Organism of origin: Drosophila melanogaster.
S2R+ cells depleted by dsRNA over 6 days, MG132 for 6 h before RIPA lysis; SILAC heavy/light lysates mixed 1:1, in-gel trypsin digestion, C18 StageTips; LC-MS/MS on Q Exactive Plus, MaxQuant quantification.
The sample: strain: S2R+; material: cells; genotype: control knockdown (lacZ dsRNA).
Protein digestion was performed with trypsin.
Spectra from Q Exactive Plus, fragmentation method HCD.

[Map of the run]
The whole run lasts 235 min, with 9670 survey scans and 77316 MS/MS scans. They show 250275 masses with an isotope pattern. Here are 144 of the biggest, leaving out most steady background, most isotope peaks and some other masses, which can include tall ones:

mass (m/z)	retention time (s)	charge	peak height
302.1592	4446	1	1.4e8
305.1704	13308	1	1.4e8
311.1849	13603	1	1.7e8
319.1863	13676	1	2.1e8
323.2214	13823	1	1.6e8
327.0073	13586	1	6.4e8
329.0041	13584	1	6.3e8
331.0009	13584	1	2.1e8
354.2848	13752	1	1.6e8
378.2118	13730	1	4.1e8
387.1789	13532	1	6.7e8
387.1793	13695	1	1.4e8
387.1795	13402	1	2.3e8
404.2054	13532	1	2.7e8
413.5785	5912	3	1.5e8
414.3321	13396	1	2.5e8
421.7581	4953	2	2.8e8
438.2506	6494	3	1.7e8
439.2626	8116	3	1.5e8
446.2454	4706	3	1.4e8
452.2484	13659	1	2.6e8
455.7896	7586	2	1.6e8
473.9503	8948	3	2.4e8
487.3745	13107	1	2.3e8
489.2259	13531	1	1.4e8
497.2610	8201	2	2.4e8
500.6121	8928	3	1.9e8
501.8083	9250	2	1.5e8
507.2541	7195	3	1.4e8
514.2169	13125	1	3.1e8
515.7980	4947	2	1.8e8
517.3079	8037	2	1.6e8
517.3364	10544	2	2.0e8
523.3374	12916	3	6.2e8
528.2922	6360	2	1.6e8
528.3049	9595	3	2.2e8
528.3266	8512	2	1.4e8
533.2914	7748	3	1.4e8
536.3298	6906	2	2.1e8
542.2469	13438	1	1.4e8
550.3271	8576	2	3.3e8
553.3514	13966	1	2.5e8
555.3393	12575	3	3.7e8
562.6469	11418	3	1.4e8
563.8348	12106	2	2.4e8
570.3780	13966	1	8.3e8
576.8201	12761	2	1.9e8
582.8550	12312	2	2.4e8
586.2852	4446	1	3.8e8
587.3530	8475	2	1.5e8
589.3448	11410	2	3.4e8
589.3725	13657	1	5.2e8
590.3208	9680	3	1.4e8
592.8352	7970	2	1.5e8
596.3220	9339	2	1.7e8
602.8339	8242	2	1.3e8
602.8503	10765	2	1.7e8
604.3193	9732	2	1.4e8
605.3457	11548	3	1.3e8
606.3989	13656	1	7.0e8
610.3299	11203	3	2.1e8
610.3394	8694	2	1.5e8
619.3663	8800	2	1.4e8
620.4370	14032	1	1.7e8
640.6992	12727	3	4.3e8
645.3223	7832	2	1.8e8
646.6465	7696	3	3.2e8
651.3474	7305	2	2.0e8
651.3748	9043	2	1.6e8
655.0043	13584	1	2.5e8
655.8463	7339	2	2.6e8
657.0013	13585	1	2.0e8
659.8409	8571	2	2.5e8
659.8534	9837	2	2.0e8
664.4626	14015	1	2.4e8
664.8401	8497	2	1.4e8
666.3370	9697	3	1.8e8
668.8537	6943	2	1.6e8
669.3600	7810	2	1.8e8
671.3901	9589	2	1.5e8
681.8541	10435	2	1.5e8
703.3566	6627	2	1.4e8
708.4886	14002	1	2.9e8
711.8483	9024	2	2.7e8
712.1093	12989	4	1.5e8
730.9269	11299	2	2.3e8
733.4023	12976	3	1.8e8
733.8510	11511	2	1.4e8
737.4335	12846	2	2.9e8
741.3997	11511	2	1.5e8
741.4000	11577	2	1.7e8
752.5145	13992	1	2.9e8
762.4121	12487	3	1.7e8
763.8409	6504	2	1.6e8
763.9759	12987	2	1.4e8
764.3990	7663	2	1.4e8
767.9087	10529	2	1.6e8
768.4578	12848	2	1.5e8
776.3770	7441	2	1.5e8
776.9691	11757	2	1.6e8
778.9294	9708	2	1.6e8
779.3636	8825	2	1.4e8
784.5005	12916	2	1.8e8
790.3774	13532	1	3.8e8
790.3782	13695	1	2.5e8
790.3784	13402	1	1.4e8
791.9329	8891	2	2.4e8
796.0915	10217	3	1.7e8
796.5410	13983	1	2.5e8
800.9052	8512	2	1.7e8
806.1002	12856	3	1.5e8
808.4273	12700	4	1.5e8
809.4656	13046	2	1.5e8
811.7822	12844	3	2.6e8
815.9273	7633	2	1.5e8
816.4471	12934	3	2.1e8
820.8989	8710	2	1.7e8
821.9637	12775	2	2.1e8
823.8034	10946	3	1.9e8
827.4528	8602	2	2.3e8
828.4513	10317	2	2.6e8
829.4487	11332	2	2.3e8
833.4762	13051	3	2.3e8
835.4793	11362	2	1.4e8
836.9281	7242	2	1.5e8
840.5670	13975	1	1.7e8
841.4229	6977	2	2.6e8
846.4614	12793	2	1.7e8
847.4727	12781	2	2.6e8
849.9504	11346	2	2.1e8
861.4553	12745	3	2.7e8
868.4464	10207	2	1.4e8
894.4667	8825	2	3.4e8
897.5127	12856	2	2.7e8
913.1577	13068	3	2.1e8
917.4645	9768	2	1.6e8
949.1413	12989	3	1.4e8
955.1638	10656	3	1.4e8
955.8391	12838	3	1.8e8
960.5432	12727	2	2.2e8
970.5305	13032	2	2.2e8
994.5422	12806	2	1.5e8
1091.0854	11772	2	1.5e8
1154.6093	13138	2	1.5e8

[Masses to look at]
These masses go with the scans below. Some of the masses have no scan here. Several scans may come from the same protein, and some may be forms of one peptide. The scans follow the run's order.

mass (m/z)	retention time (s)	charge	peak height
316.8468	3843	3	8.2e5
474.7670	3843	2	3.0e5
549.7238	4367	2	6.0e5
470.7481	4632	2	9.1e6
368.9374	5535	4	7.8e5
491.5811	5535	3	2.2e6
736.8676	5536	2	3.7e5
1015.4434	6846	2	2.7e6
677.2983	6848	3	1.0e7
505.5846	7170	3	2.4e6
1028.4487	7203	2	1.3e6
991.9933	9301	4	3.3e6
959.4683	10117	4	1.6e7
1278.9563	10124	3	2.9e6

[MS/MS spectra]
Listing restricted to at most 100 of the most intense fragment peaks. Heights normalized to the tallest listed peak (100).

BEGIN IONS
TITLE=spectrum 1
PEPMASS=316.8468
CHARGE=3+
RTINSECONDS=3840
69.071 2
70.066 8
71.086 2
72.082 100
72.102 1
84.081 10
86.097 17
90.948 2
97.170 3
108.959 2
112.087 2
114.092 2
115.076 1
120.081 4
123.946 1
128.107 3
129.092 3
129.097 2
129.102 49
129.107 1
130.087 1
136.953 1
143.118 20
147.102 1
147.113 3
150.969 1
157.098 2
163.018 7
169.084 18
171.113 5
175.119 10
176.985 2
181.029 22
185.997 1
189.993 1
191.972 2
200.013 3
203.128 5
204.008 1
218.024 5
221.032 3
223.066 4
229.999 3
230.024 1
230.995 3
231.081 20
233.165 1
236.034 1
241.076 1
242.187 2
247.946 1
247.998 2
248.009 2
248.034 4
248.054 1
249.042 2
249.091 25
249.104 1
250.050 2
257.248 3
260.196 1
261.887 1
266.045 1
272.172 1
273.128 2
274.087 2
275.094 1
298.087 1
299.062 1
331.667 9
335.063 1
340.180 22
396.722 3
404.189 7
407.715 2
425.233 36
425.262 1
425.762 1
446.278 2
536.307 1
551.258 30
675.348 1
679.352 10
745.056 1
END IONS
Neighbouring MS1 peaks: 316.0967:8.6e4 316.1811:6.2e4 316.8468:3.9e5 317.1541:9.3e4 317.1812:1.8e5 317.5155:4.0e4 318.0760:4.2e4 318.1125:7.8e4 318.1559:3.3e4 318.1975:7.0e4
Proposed peptides:
#1 VGLKFNDR - 0.99
Source protein: Filamin-A (cher, Q9VEN1)
Fragment assignments:
- V immonium, 72.082
- K-NH3 immonium, 84.081
- L/I immonium, 86.097
- R-NH3 immonium, 112.087
- F immonium, 120.081
- a_2, 129.102
- int(GL-CO), 143.118
- b_2, 157.098
- int(GL), 171.113
- y_1, 175.119
- a_3, 242.187
- y_5-NH3²⁺, 331.667
- y_5²⁺, 340.180
- y_6²⁺, 396.722
- y_3, 404.189
- y_7²⁺, 425.233
- int(GLKF), 446.278
- y_4, 551.258
- y_5, 679.352

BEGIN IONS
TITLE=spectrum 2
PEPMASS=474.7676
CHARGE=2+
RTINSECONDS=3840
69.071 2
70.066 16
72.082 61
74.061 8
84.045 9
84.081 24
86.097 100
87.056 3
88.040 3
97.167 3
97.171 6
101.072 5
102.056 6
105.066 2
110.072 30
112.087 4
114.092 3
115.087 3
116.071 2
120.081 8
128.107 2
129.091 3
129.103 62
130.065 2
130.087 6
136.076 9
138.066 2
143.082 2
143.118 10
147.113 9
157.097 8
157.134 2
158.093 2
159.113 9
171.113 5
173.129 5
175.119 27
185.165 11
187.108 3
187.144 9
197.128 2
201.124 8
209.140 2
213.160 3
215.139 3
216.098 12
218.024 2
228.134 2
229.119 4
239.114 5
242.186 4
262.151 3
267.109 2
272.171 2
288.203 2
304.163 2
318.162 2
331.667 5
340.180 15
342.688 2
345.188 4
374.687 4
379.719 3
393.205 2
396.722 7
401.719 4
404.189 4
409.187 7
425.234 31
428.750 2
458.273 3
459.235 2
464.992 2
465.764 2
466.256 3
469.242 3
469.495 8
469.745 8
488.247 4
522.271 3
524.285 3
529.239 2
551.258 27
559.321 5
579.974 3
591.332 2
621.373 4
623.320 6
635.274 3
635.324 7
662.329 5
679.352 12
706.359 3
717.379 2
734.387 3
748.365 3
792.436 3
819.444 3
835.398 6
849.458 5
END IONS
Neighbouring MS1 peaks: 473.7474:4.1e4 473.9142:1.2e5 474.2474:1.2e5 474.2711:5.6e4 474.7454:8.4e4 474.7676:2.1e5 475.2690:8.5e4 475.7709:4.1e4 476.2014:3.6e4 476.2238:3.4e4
Same neutral mass as scan 1, in a different charge state and at about the same time. Shared peaks include that scan's b_2, y_1, y_3, y_4, y_5, y_5²⁺, y_6²⁺ and y_7²⁺.
Proposed peptides:
#1 VGLKFNDR - 0.99
Source protein: Filamin-A (cher, Q9VEN1)
Fragment assignments:
- V immonium, 72.082
- K-NH3 immonium, 84.081
- L/I immonium, 86.097
- N immonium, 87.056
- D immonium, 88.040
- R-NH3 immonium, 112.087
- F immonium, 120.081
- a_2, 129.103
- int(GL-CO), 143.118
- b_2, 157.097
- y_1-NH3, 158.093
- int(GL), 171.113
- y_1, 175.119
- a_3, 242.186
- y_5-NH3²⁺, 331.667
- y_5²⁺, 340.180
- y_6²⁺, 396.722
- y_3, 404.189
- y_7²⁺, 425.234
- parent-H2O²⁺, 465.764
- parent-NH3²⁺, 466.256
- y_4, 551.258
- y_5-NH3, 662.329
- y_5, 679.352
- y_6, 792.436
- y_7, 849.458

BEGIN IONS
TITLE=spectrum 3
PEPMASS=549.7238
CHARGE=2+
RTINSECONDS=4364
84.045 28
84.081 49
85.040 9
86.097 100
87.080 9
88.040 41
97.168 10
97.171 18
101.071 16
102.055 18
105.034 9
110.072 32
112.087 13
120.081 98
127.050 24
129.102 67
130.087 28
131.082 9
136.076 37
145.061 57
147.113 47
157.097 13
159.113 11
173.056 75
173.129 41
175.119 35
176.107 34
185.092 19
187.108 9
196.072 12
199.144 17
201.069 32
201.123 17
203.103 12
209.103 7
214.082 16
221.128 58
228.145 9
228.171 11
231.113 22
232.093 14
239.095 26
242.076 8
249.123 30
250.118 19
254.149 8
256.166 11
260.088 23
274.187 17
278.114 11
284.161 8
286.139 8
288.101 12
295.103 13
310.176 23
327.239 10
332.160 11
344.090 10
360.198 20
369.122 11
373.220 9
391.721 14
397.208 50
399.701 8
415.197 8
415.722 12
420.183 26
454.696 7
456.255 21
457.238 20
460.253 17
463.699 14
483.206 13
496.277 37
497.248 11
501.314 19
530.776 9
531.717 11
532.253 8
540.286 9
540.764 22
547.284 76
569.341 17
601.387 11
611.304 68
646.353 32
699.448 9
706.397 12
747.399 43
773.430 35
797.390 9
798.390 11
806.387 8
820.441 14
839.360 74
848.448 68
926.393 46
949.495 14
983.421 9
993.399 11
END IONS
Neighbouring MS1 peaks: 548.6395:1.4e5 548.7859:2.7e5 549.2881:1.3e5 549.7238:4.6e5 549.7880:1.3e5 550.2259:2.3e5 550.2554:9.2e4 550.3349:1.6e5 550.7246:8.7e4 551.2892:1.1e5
Proposed peptides:
#1 DGSC[+125.0477]DVSYK - 0.99
Source protein: Filamin-A (cher, Q9VEN1)
Fragment assignments:
- K-NH3 immonium, 84.081
- a_1, 88.040
- y_1-H2O, 129.102
- y_1-NH3, 130.087
- Y immonium, 136.076
- a_2, 145.061
- y_1, 147.113
- b_2, 173.056
- a_3, 232.093
- b_3-H2O, 242.076
- b_3, 260.088
- y_2, 310.176
- y_3, 397.208
- y_6²⁺, 420.183
- y_7-H2O²⁺, 454.696
- y_7²⁺, 463.699
- y_8-H2O²⁺, 483.206
- y_4, 496.277
- y_5, 611.304
- y_6, 839.360
- y_7, 926.393
- y_8, 983.421
Probably co-isolated: FTTTVSGEVR, charge 2, m/z 548.78; its peaks: y_1 175.119, b_2 249.123, y_2 274.187, y_4 460.253, y_5 547.284, y_6 646.353, y_7 747.399, y_8 848.448, y_9 949.495

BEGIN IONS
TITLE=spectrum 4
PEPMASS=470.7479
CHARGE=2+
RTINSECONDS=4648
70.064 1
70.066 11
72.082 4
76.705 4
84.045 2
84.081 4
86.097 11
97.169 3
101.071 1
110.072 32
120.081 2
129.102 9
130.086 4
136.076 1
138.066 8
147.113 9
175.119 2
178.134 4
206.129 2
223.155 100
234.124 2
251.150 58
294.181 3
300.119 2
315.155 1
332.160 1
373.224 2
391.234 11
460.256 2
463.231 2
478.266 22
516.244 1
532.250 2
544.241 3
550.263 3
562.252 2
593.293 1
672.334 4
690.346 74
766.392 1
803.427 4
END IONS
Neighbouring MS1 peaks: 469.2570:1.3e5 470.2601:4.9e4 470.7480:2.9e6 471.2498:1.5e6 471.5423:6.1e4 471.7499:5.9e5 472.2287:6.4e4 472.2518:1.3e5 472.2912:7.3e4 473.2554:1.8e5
Proposed peptides:
#1 HIPDSPFK - 0.99
Source protein: Filamin-A (cher, Q9VEN1)
Fragment assignments:
- P immonium, 70.066
- K-NH3 immonium, 84.081
- L/I immonium, 86.097
- H immonium, 110.072
- F immonium, 120.081
- y_1-H2O, 129.102
- y_1-NH3, 130.086
- y_1, 147.113
- a_2, 223.155
- b_2, 251.150
- y_2, 294.181
- int(PDS), 300.119
- b_6-H2O²⁺, 315.155
- int(SPF), 332.160
- y_3-H2O, 373.224
- y_3, 391.234
- y_4-H2O, 460.256
- b_4, 463.231
- y_4, 478.266
- b_5-H2O, 532.250
- int(PDSPF), 544.241
- b_5, 550.263
- y_5, 593.293
- y_6-H2O, 672.334
- y_6, 690.346
- y_7, 803.427

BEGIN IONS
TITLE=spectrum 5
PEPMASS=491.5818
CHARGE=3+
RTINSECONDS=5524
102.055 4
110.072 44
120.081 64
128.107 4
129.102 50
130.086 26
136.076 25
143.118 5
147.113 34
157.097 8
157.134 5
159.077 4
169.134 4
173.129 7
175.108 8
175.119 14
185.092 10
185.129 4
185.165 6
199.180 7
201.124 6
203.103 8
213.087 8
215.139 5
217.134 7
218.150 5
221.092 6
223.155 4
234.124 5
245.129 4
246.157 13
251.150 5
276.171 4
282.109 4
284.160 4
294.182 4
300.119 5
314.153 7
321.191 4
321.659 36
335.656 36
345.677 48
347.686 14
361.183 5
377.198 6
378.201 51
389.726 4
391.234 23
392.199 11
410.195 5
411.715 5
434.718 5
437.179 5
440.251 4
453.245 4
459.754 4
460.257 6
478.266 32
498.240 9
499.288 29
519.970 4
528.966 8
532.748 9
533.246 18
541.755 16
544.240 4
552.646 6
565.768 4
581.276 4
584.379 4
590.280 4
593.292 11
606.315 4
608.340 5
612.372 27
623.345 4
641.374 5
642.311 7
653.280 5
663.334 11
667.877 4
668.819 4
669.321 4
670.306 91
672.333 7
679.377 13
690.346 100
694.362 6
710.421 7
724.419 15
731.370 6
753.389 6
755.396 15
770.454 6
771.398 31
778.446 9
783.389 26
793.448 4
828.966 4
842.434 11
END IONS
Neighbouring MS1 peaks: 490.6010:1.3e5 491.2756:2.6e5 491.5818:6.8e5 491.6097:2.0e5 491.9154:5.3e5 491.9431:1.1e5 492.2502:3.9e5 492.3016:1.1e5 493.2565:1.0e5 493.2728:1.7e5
Against scan 4, this peptide measures about 532.24 Da heavier. Recurring here: that scan's y_1, y_2, y_3, y_4, y_5 and y_6. Moved by the same mass: scan 4's b_2 to 783.389 (b_6 here).
Proposed peptides:
#1 FNDRHIPDSPFK - 0.99
Source protein: Filamin-A (cher, Q9VEN1)
Fragment assignments:
- H immonium, 110.072
- F immonium, 120.081
- y_1-H2O, 129.102
- y_1-NH3, 130.086
- y_1, 147.113
- int(SP-CO), 157.097
- int(SP), 185.092
- int(PD), 213.087
- int(PF-CO), 217.134
- int(HI-CO), 223.155
- a_2, 234.124
- int(PF), 245.129
- int(HI), 251.150
- y_2-H2O, 276.171
- int(PDS-H2O), 282.109
- y_2, 294.182
- int(PDS), 300.119
- b_5²⁺, 335.656
- y_6²⁺, 345.677
- y_3, 391.234
- b_6²⁺, 392.199
- y_4-H2O, 460.257
- y_4, 478.266
- b_8²⁺, 498.240
- b_9-H2O²⁺, 532.748
- b_4, 533.246
- b_9²⁺, 541.755
- int(PDSPF), 544.240
- b_10-H2O²⁺, 581.276
- b_10²⁺, 590.280
- y_5, 593.292
- y_10²⁺, 606.315
- a_5, 642.311
- b_5-NH3, 653.280
- y_11²⁺, 663.334
- b_5, 670.306
- y_6-H2O, 672.333
- y_6, 690.346
- a_6, 755.396
- b_6, 783.389

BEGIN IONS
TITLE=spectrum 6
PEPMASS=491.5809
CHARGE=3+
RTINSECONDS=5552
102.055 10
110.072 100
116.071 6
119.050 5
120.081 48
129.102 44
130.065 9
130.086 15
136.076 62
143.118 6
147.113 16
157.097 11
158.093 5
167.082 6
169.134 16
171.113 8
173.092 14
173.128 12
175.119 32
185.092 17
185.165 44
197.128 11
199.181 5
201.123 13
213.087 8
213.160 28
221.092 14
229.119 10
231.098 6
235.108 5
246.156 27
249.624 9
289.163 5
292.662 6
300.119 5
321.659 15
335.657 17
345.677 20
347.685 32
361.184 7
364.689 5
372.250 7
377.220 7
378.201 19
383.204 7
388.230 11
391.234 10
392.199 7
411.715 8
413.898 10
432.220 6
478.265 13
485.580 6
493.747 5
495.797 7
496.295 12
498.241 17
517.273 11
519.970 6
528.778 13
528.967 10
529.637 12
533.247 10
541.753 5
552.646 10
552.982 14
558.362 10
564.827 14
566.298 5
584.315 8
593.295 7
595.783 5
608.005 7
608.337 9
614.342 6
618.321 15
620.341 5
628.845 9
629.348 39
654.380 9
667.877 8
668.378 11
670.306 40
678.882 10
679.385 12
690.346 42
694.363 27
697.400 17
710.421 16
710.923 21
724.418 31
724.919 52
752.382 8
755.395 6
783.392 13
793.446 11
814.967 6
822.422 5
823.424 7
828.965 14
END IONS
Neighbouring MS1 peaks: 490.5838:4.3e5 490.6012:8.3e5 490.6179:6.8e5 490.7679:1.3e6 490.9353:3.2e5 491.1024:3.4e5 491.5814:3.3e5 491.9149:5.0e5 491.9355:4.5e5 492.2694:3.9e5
The same precursor as scan 5 and at about the same time. Shared peaks include scan 5's b_8²⁺, b_9²⁺, y_1, y_3, y_4, y_5, y_6 and y_6²⁺.
Proposed peptides:
#1 FNDRHIPDSPFK - 0.99
Source protein: Filamin-A (cher, Q9VEN1)
Fragment assignments:
- H immonium, 110.072
- F immonium, 120.081
- y_1-H2O, 129.102
- y_1-NH3, 130.086
- y_1, 147.113
- int(PDS), 300.119
- b_5²⁺, 335.657
- y_6²⁺, 345.677
- y_3, 391.234
- b_6²⁺, 392.199
- y_4, 478.265
- parent-H2O³⁺, 485.580
- b_8²⁺, 498.241
- b_4, 533.247
- b_9²⁺, 541.753
- y_5, 593.295
- b_5, 670.306
- y_6, 690.346
- a_6, 755.395
- b_6, 783.392

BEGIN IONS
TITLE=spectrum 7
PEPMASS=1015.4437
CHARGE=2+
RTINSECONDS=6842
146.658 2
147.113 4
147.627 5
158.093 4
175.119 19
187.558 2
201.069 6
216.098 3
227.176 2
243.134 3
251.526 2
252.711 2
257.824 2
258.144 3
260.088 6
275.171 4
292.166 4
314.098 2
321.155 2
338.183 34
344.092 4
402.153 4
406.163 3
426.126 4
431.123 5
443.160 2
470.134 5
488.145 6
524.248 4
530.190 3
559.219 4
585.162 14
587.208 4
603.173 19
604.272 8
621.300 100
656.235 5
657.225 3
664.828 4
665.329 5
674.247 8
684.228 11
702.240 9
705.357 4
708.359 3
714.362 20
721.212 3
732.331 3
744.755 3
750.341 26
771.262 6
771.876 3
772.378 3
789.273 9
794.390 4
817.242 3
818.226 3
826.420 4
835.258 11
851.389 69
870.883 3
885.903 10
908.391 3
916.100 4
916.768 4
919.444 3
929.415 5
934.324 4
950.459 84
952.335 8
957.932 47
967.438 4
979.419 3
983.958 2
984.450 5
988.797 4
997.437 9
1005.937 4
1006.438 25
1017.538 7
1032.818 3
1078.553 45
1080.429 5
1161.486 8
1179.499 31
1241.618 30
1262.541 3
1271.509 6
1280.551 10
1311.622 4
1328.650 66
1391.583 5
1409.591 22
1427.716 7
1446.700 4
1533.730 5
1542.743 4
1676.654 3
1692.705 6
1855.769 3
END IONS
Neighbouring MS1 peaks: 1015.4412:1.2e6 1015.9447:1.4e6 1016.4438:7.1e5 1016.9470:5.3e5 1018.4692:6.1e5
Compared with scan 3, this peptide measures about 931.44 Da heavier. The peaks in common include scan 3's b_3. Shifted by that mass: scan 3's y_1 to 1078.553 (y_9 here), y_2 to 1241.618 (y_10 here), y_3 to 1328.650 (y_11 here), y_4 to 1427.716 (y_12 here), y_5 to 1542.743 (y_13 here).
Proposed peptides:
#1 DGSC[+125.0477]DVSYKVTEPGEYR - 0.99
Source protein: Filamin-A (cher, Q9VEN1)
Fragment assignments:
- y_1-NH3, 158.093
- y_1, 175.119
- b_3, 260.088
- int(YK), 292.166
- y_2-NH3, 321.155
- y_2, 338.183
- int(C[+125.0477]D), 344.092
- int(SC[+125.0477]D), 431.123
- int(C[+125.0477]DV), 443.160
- b_4-H2O, 470.134
- b_4, 488.145
- y_4, 524.248
- int(SC[+125.0477]DV), 530.190
- b_5-H2O, 585.162
- b_5, 603.173
- y_5-NH3, 604.272
- y_5, 621.300
- y_11²⁺, 664.828
- y_11²⁺ iso1, 665.329
- a_6, 674.247
- b_6-H2O, 684.228
- b_6, 702.240
- y_12-H2O²⁺, 705.357
- y_12²⁺, 714.362
- y_6-H2O, 732.331
- y_6, 750.341
- b_7-H2O, 771.262
- y_13²⁺, 771.876
- y_13²⁺ iso1, 772.378
- b_7, 789.273
- y_7, 851.389
- y_14²⁺, 885.903
- y_15²⁺, 929.415
- b_8-H2O, 934.324
- y_8, 950.459
- b_8, 952.335
- y_16²⁺, 957.932
- parent-H2O²⁺, 1006.438
- y_9, 1078.553
- b_9, 1080.429
- b_10-H2O, 1161.486
- b_10, 1179.499
- y_10, 1241.618
- b_11-H2O, 1262.541
- b_11, 1280.551
- y_11-NH3, 1311.622
- y_11, 1328.650
- b_12-H2O, 1391.583
- b_12, 1409.591
- y_12, 1427.716
- y_13, 1542.743
- b_15, 1692.705
- b_16, 1855.769

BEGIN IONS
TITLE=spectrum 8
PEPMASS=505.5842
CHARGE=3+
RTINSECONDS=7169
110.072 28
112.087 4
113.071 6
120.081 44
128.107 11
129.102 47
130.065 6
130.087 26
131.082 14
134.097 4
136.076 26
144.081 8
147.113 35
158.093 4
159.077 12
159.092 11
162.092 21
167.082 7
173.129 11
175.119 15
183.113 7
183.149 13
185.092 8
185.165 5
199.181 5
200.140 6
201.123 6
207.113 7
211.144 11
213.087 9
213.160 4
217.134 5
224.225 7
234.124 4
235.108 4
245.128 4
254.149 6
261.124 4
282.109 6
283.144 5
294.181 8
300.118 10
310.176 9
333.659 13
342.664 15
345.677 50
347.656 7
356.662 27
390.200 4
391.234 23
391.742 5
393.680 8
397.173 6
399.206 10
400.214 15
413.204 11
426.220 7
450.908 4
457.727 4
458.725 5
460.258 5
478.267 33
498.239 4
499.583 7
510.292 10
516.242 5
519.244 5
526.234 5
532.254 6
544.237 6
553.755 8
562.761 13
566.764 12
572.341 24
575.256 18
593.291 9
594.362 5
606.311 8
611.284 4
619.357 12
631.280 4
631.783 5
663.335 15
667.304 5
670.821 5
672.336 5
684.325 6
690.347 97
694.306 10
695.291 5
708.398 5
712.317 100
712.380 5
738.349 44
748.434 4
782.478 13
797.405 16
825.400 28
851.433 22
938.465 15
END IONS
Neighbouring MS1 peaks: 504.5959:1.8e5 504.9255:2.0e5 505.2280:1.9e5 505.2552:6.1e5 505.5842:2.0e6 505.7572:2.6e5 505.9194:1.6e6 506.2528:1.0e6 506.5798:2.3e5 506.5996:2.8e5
Against scan 5, the neutral mass is about 42.01 Da heavier. Shared peaks include that scan's y_2, y_3, y_4, y_5, y_6, y_6²⁺, y_10²⁺ and y_11²⁺. Shifted by that mass, divided by the ion's charge: scan 5's b_4 to 575.256, b_5 to 712.317, b_5²⁺ to 356.662, b_6 to 825.400, b_6²⁺ to 413.204.
Proposed peptides:
#1 [+42.0106]-FNDRHIPDSPFK - 0.90
Source protein: Filamin-A (cher, Q9VEN1)
Fragment assignments:
- H immonium, 110.072
- R-NH3 immonium, 112.087
- F immonium, 120.081
- y_1-H2O, 129.102
- y_1-NH3, 130.087
- y_1, 147.113
- a_1, 162.092
- int(SP-H2O), 167.082
- int(IP-CO), 183.149
- int(SP), 185.092
- int(IP), 211.144
- int(PD), 213.087
- int(PF-CO), 217.134
- int(PF), 245.128
- int(PDS-H2O), 282.109
- y_2, 294.181
- int(PDS), 300.118
- y_6²⁺, 345.677
- b_5-H2O²⁺, 347.656
- b_5²⁺, 356.662
- y_3, 391.234
- int(PDSP), 397.173
- b_6²⁺, 413.204
- y_4-H2O, 460.258
- y_4, 478.267
- parent-H2O³⁺, 499.583
- b_8²⁺, 519.244
- int(PDSPF), 544.237
- b_9-H2O²⁺, 553.755
- b_9²⁺, 562.761
- b_4, 575.256
- y_5, 593.291
- y_10²⁺, 606.311
- b_10²⁺, 611.284
- y_11²⁺, 663.335
- y_6-H2O, 672.336
- a_5, 684.325
- y_6, 690.347
- b_5-H2O, 694.306
- b_5-NH3, 695.291
- b_5, 712.317
- a_6, 797.405
- b_6, 825.400

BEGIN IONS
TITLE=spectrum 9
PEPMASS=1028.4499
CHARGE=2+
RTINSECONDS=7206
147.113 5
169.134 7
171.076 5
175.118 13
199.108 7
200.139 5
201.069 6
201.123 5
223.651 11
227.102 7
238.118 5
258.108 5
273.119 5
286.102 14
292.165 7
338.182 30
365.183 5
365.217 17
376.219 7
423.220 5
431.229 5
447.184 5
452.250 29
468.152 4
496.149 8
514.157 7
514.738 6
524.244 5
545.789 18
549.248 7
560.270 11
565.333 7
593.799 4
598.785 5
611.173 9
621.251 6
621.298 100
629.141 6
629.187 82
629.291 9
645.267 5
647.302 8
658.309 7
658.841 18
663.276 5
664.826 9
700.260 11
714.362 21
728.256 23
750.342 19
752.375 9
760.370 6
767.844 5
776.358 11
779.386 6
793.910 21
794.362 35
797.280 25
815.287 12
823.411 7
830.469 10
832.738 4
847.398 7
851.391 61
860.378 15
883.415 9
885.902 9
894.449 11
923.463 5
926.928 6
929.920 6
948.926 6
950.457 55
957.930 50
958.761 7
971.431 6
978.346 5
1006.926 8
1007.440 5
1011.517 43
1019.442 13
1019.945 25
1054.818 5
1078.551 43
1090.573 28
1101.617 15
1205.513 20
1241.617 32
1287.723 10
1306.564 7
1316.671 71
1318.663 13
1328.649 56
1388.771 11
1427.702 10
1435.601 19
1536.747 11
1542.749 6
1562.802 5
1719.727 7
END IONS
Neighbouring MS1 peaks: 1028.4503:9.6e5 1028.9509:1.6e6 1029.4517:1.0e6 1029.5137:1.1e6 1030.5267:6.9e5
Against scan 7, this peptide measures about 26.01 Da heavier. Recurring here: that scan's y_10, y_11, y_11²⁺, y_12, y_12²⁺, y_13, y_14²⁺ and y_16²⁺. Shifted by that mass: scan 7's b_3 to 286.102, b_4 to 514.157, b_5 to 629.187, b_6 to 728.256, b_7 to 815.287.
Proposed peptides:
#1 [+26.0157]-DGSC[+125.0477]DVSYKVTEPGEYR - 0.85
Source protein: Filamin-A (cher, Q9VEN1)
Fragment assignments:
- a_2, 171.076
- y_1, 175.118
- int(EP-CO), 199.108
- int(VT), 201.123
- int(EP), 227.102
- a_3, 258.108
- b_3, 286.102
- int(YK), 292.165
- y_2, 338.182
- int(PGEY), 447.184
- b_4-H2O, 496.149
- b_4, 514.157
- y_4, 524.244
- b_5-H2O, 611.173
- y_5, 621.298
- b_5, 629.187
- b_11-NH3²⁺, 645.267
- y_11²⁺, 664.826
- a_6, 700.260
- y_12²⁺, 714.362
- b_6, 728.256
- y_6, 750.342
- b_7-H2O, 797.280
- b_7, 815.287
- y_7, 851.391
- y_14²⁺, 885.902
- y_16-H2O²⁺, 948.926
- y_8, 950.457
- y_16²⁺, 957.930
- b_8, 978.346
- parent-H2O²⁺, 1019.442
- parent-NH3²⁺, 1019.945
- y_9, 1078.551
- b_10, 1205.513
- y_10, 1241.617
- b_11, 1306.564
- y_11, 1328.649
- y_12, 1427.702
- b_12, 1435.601
- y_13, 1542.749

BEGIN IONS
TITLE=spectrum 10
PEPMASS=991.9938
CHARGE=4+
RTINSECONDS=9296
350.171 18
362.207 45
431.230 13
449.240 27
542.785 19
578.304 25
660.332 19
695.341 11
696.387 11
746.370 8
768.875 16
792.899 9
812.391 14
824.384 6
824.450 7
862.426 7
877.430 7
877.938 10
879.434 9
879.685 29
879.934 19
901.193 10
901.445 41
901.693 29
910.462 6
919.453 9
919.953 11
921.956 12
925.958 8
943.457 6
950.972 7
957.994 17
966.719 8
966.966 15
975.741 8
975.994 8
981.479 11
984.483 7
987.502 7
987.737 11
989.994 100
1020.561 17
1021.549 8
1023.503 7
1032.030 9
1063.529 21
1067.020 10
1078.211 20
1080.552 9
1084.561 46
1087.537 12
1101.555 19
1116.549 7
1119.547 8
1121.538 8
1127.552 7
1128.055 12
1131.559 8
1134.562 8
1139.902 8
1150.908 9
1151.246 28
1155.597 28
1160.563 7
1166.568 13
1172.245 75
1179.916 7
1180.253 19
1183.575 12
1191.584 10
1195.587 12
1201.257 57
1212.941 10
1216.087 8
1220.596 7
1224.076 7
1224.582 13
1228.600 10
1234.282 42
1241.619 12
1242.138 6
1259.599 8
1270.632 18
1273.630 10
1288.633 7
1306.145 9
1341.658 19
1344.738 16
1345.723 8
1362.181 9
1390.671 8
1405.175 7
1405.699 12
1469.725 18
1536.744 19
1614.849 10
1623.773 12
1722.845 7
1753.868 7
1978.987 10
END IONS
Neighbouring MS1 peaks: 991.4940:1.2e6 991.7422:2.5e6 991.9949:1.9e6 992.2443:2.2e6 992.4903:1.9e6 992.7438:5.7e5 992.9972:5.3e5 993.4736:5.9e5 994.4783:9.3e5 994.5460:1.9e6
Proposed peptides:
#1 VYVSPDAGDAHKLEVQQFPQGNIQADAPYQFM[+15.9949]VRK picked at isotope +2 - 0.85
#2 VYVSPDAGDAHKLEVQQ[+0.9840]FPQGNIQADAPYQFM[+15.9949]VRK picked at isotope +1 - 0.05
#3 VYVSPDAGDAHKLEVQ[+0.9840]QFPQGNIQADAPYQFM[+15.9949]VRK picked at isotope +1 - 0.05
A deamidated peptide is hard to tell from a heavier isotope of the unmodified one.
Source protein: Filamin-A (cher, Q9VEN1)
Fragment assignments (top candidate):
- int(YVS), 350.171
- b_3, 362.207
- b_4-H2O, 431.230
- b_4, 449.240
- y_8²⁺, 542.785
- y_9²⁺, 578.304
- y_17³⁺, 660.332
- y_5, 696.387
- y_6, 824.450
- y_15²⁺, 877.430
- y_15²⁺ iso1, 877.938
- y_32⁴⁺, 901.193
- y_32⁴⁺ iso1, 901.445
- y_32⁴⁺ iso2, 901.693
- b_17-H2O²⁺, 910.462
- b_17²⁺, 919.453
- b_17²⁺ iso1, 919.953
- y_33⁴⁺, 925.958
- y_17-CH4SO²⁺, 957.994
- y_17-NH3²⁺, 981.479
- b_18-NH3²⁺, 984.483
- y_7, 987.502
- y_17²⁺, 989.994
- y_8-CH4SO, 1020.561
- y_18²⁺, 1063.529
- y_8, 1084.561
- y_29³⁺, 1101.555
- y_19²⁺, 1127.552
- y_19²⁺ iso1, 1128.055
- y_30³⁺, 1139.902
- y_9, 1155.597
- y_31³⁺, 1172.245
- y_20²⁺, 1191.584
- y_32³⁺, 1201.257
- y_33³⁺, 1234.282
- y_10, 1270.632
- y_34³⁺, 1288.633
- y_11, 1341.658
- y_23²⁺, 1362.181
- y_12, 1469.725
- y_15, 1753.868
- y_17, 1978.987

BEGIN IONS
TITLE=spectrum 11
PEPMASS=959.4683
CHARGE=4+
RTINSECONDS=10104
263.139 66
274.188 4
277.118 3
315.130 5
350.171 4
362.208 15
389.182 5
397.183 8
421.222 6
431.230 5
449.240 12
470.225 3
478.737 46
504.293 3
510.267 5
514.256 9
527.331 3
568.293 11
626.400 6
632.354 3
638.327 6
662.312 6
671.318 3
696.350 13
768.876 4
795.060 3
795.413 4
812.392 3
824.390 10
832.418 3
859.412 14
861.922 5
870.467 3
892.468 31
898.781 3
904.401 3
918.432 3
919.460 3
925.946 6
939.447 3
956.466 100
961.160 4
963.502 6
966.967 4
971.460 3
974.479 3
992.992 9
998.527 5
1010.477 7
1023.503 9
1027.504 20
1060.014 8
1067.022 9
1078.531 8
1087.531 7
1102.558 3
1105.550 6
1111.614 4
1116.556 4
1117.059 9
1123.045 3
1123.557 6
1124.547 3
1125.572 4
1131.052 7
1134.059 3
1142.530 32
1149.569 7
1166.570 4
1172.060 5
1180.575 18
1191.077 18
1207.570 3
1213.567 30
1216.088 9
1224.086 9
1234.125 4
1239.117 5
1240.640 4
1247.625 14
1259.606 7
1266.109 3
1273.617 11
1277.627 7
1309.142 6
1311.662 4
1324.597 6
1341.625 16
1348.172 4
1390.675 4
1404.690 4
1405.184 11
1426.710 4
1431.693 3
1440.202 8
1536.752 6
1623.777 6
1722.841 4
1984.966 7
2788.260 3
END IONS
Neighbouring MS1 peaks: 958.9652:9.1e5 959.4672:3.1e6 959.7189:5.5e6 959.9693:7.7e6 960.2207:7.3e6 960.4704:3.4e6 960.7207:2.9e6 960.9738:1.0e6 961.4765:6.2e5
Proposed peptides:
#1 VYVSPDAGDAHKLEVQQFPQGNIQADAPYQFM[+15.9949]VR - 0.99
Source protein: Filamin-A (cher, Q9VEN1)
Fragment assignments:
- b_2, 263.139
- y_2, 274.188
- int(QAD), 315.130
- int(YVS), 350.171
- b_3, 362.208
- int(PYQ), 389.182
- int(PQGN), 397.183
- y_3, 421.222
- b_4-H2O, 431.230
- b_4, 449.240
- y_7-NH3²⁺, 470.225
- y_7²⁺, 478.737
- y_4-CH4SO, 504.293
- int(PQGNI), 510.267
- y_8²⁺, 514.256
- y_4, 568.293
- y_5-CH4SO, 632.354
- int(PQGNIQ), 638.327
- y_11-H2O²⁺, 662.312
- y_11²⁺, 671.318
- y_5, 696.350
- y_6-CH4SO, 795.413
- y_6, 859.412
- y_7-CH4SO, 892.468
- b_9, 904.401
- b_17²⁺, 919.460
- y_16²⁺, 925.946
- y_7-NH3, 939.447
- y_7, 956.466
- y_8-CH4SO, 963.502
- b_18²⁺, 992.992
- y_8-NH3, 1010.477
- y_8, 1027.504
- y_9-CH4SO, 1078.531
- b_20²⁺, 1105.550
- b_21²⁺, 1134.059
- y_9, 1142.530
- y_10-CH4SO, 1149.569
- b_22²⁺, 1191.077
- y_10, 1213.567
- b_23-NH3²⁺, 1239.117
- b_23²⁺, 1247.625
- y_11-CH4SO, 1277.627
- b_24²⁺, 1311.662
- y_11-NH3, 1324.597
- y_11, 1341.625
- b_26²⁺, 1404.690
- b_26²⁺ iso1, 1405.184
- b_27-NH3²⁺, 1431.693
- b_27²⁺, 1440.202
- b_18, 1984.966

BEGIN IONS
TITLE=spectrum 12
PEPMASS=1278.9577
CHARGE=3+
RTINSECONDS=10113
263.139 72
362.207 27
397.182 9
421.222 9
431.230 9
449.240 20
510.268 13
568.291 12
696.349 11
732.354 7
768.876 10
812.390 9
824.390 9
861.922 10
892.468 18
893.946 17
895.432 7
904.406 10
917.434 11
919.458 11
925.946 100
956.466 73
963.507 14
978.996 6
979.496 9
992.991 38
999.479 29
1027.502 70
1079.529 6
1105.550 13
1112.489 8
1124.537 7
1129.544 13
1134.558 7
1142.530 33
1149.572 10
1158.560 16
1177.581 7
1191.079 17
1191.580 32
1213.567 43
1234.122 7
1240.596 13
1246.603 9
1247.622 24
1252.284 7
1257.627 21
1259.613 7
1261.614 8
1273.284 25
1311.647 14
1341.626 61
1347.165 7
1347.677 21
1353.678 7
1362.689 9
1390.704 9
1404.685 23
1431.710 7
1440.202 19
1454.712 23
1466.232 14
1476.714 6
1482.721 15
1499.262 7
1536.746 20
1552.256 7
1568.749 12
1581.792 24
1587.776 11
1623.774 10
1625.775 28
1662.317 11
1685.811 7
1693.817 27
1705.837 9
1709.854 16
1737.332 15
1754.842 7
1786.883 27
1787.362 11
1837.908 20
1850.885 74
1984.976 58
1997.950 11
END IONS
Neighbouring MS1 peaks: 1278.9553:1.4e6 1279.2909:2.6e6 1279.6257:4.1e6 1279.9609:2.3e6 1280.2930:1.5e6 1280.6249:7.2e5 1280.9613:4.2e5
Same neutral mass as scan 11, at another charge and at about the same time. Shared peaks include scan 11's y_4, y_5, y_7, y_8, y_9, y_10, y_11 and y_16²⁺.
Proposed peptides:
#1 VYVSPDAGDAHKLEVQQFPQGNIQADAPYQFM[+15.9949]VR - 0.99
Source protein: Filamin-A (cher, Q9VEN1)
Fragment assignments:
- b_2, 263.139
- b_3, 362.207
- int(PQGN), 397.182
- y_3, 421.222
- b_4-H2O, 431.230
- b_4, 449.240
- int(PQGNI), 510.268
- y_4, 568.291
- y_5, 696.349
- b_7, 732.354
- y_7-CH4SO, 892.468
- y_16-CH4SO²⁺, 893.946
- b_9, 904.406
- y_16-NH3²⁺, 917.434
- b_17²⁺, 919.458
- y_16²⁺, 925.946
- y_7, 956.466
- y_8-CH4SO, 963.507
- b_18²⁺, 992.991
- y_17²⁺, 999.479
- y_8, 1027.502
- b_20²⁺, 1105.550
- y_9, 1142.530
- y_10-CH4SO, 1149.572
- y_31³⁺, 1158.560
- b_22²⁺, 1191.079
- y_32³⁺, 1191.580
- y_10, 1213.567
- b_12, 1240.596
- b_23²⁺, 1247.622
- parent-CH4SO³⁺, 1257.627
- parent-NH3³⁺, 1273.284
- b_24²⁺, 1311.647
- y_11, 1341.626
- b_25²⁺, 1347.165
- b_25²⁺ iso1, 1347.677
- b_13, 1353.678
- y_12-CH4SO, 1390.704
- b_26²⁺, 1404.685
- b_27²⁺, 1440.202
- y_12, 1454.712
- y_25²⁺, 1466.232
- b_14, 1482.721
- y_27²⁺, 1552.256
- y_13, 1568.749
- b_15, 1581.792
- y_28²⁺, 1587.776
- y_14, 1625.775
- y_30²⁺, 1693.817
- b_16, 1709.854
- y_31²⁺, 1737.332
- y_16-CH4SO, 1786.883
- b_17, 1837.908
- y_16, 1850.885
- b_18, 1984.976
- y_17, 1997.950

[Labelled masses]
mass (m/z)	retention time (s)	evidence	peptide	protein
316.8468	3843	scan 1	VGLKFNDR	cher
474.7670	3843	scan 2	VGLKFNDR	cher
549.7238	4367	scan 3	DGSC[+125.0477]DVSYK	cher
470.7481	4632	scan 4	HIPDSPFK	cher
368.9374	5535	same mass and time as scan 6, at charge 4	FNDRHIPDSPFK	cher
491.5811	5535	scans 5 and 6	FNDRHIPDSPFK	cher
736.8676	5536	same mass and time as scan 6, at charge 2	FNDRHIPDSPFK	cher
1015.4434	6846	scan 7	DGSC[+125.0477]DVSYKVTEPGEYR	cher
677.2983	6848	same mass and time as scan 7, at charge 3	DGSC[+125.0477]DVSYKVTEPGEYR	cher
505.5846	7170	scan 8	[+42.0106]-FNDRHIPDSPFK	cher
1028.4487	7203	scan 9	[+26.0157]-DGSC[+125.0477]DVSYKVTEPGEYR	cher
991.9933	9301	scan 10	VYVSPDAGDAHKLEVQQFPQGNIQADAPYQFM[+15.9949]VRK picked at isotope +2	cher
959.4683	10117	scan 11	VYVSPDAGDAHKLEVQQFPQGNIQADAPYQFM[+15.9949]VR	cher
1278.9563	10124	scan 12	VYVSPDAGDAHKLEVQQFPQGNIQADAPYQFM[+15.9949]VR	cher

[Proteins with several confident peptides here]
- Scans 1, 2, 3, 4, 5, 6, 7, 8, 9, 10, 11 and 12: 7 peptides of Filamin-A (cher, Q9VEN1). These scans cover residues 1856-1923 of its 2210 residues.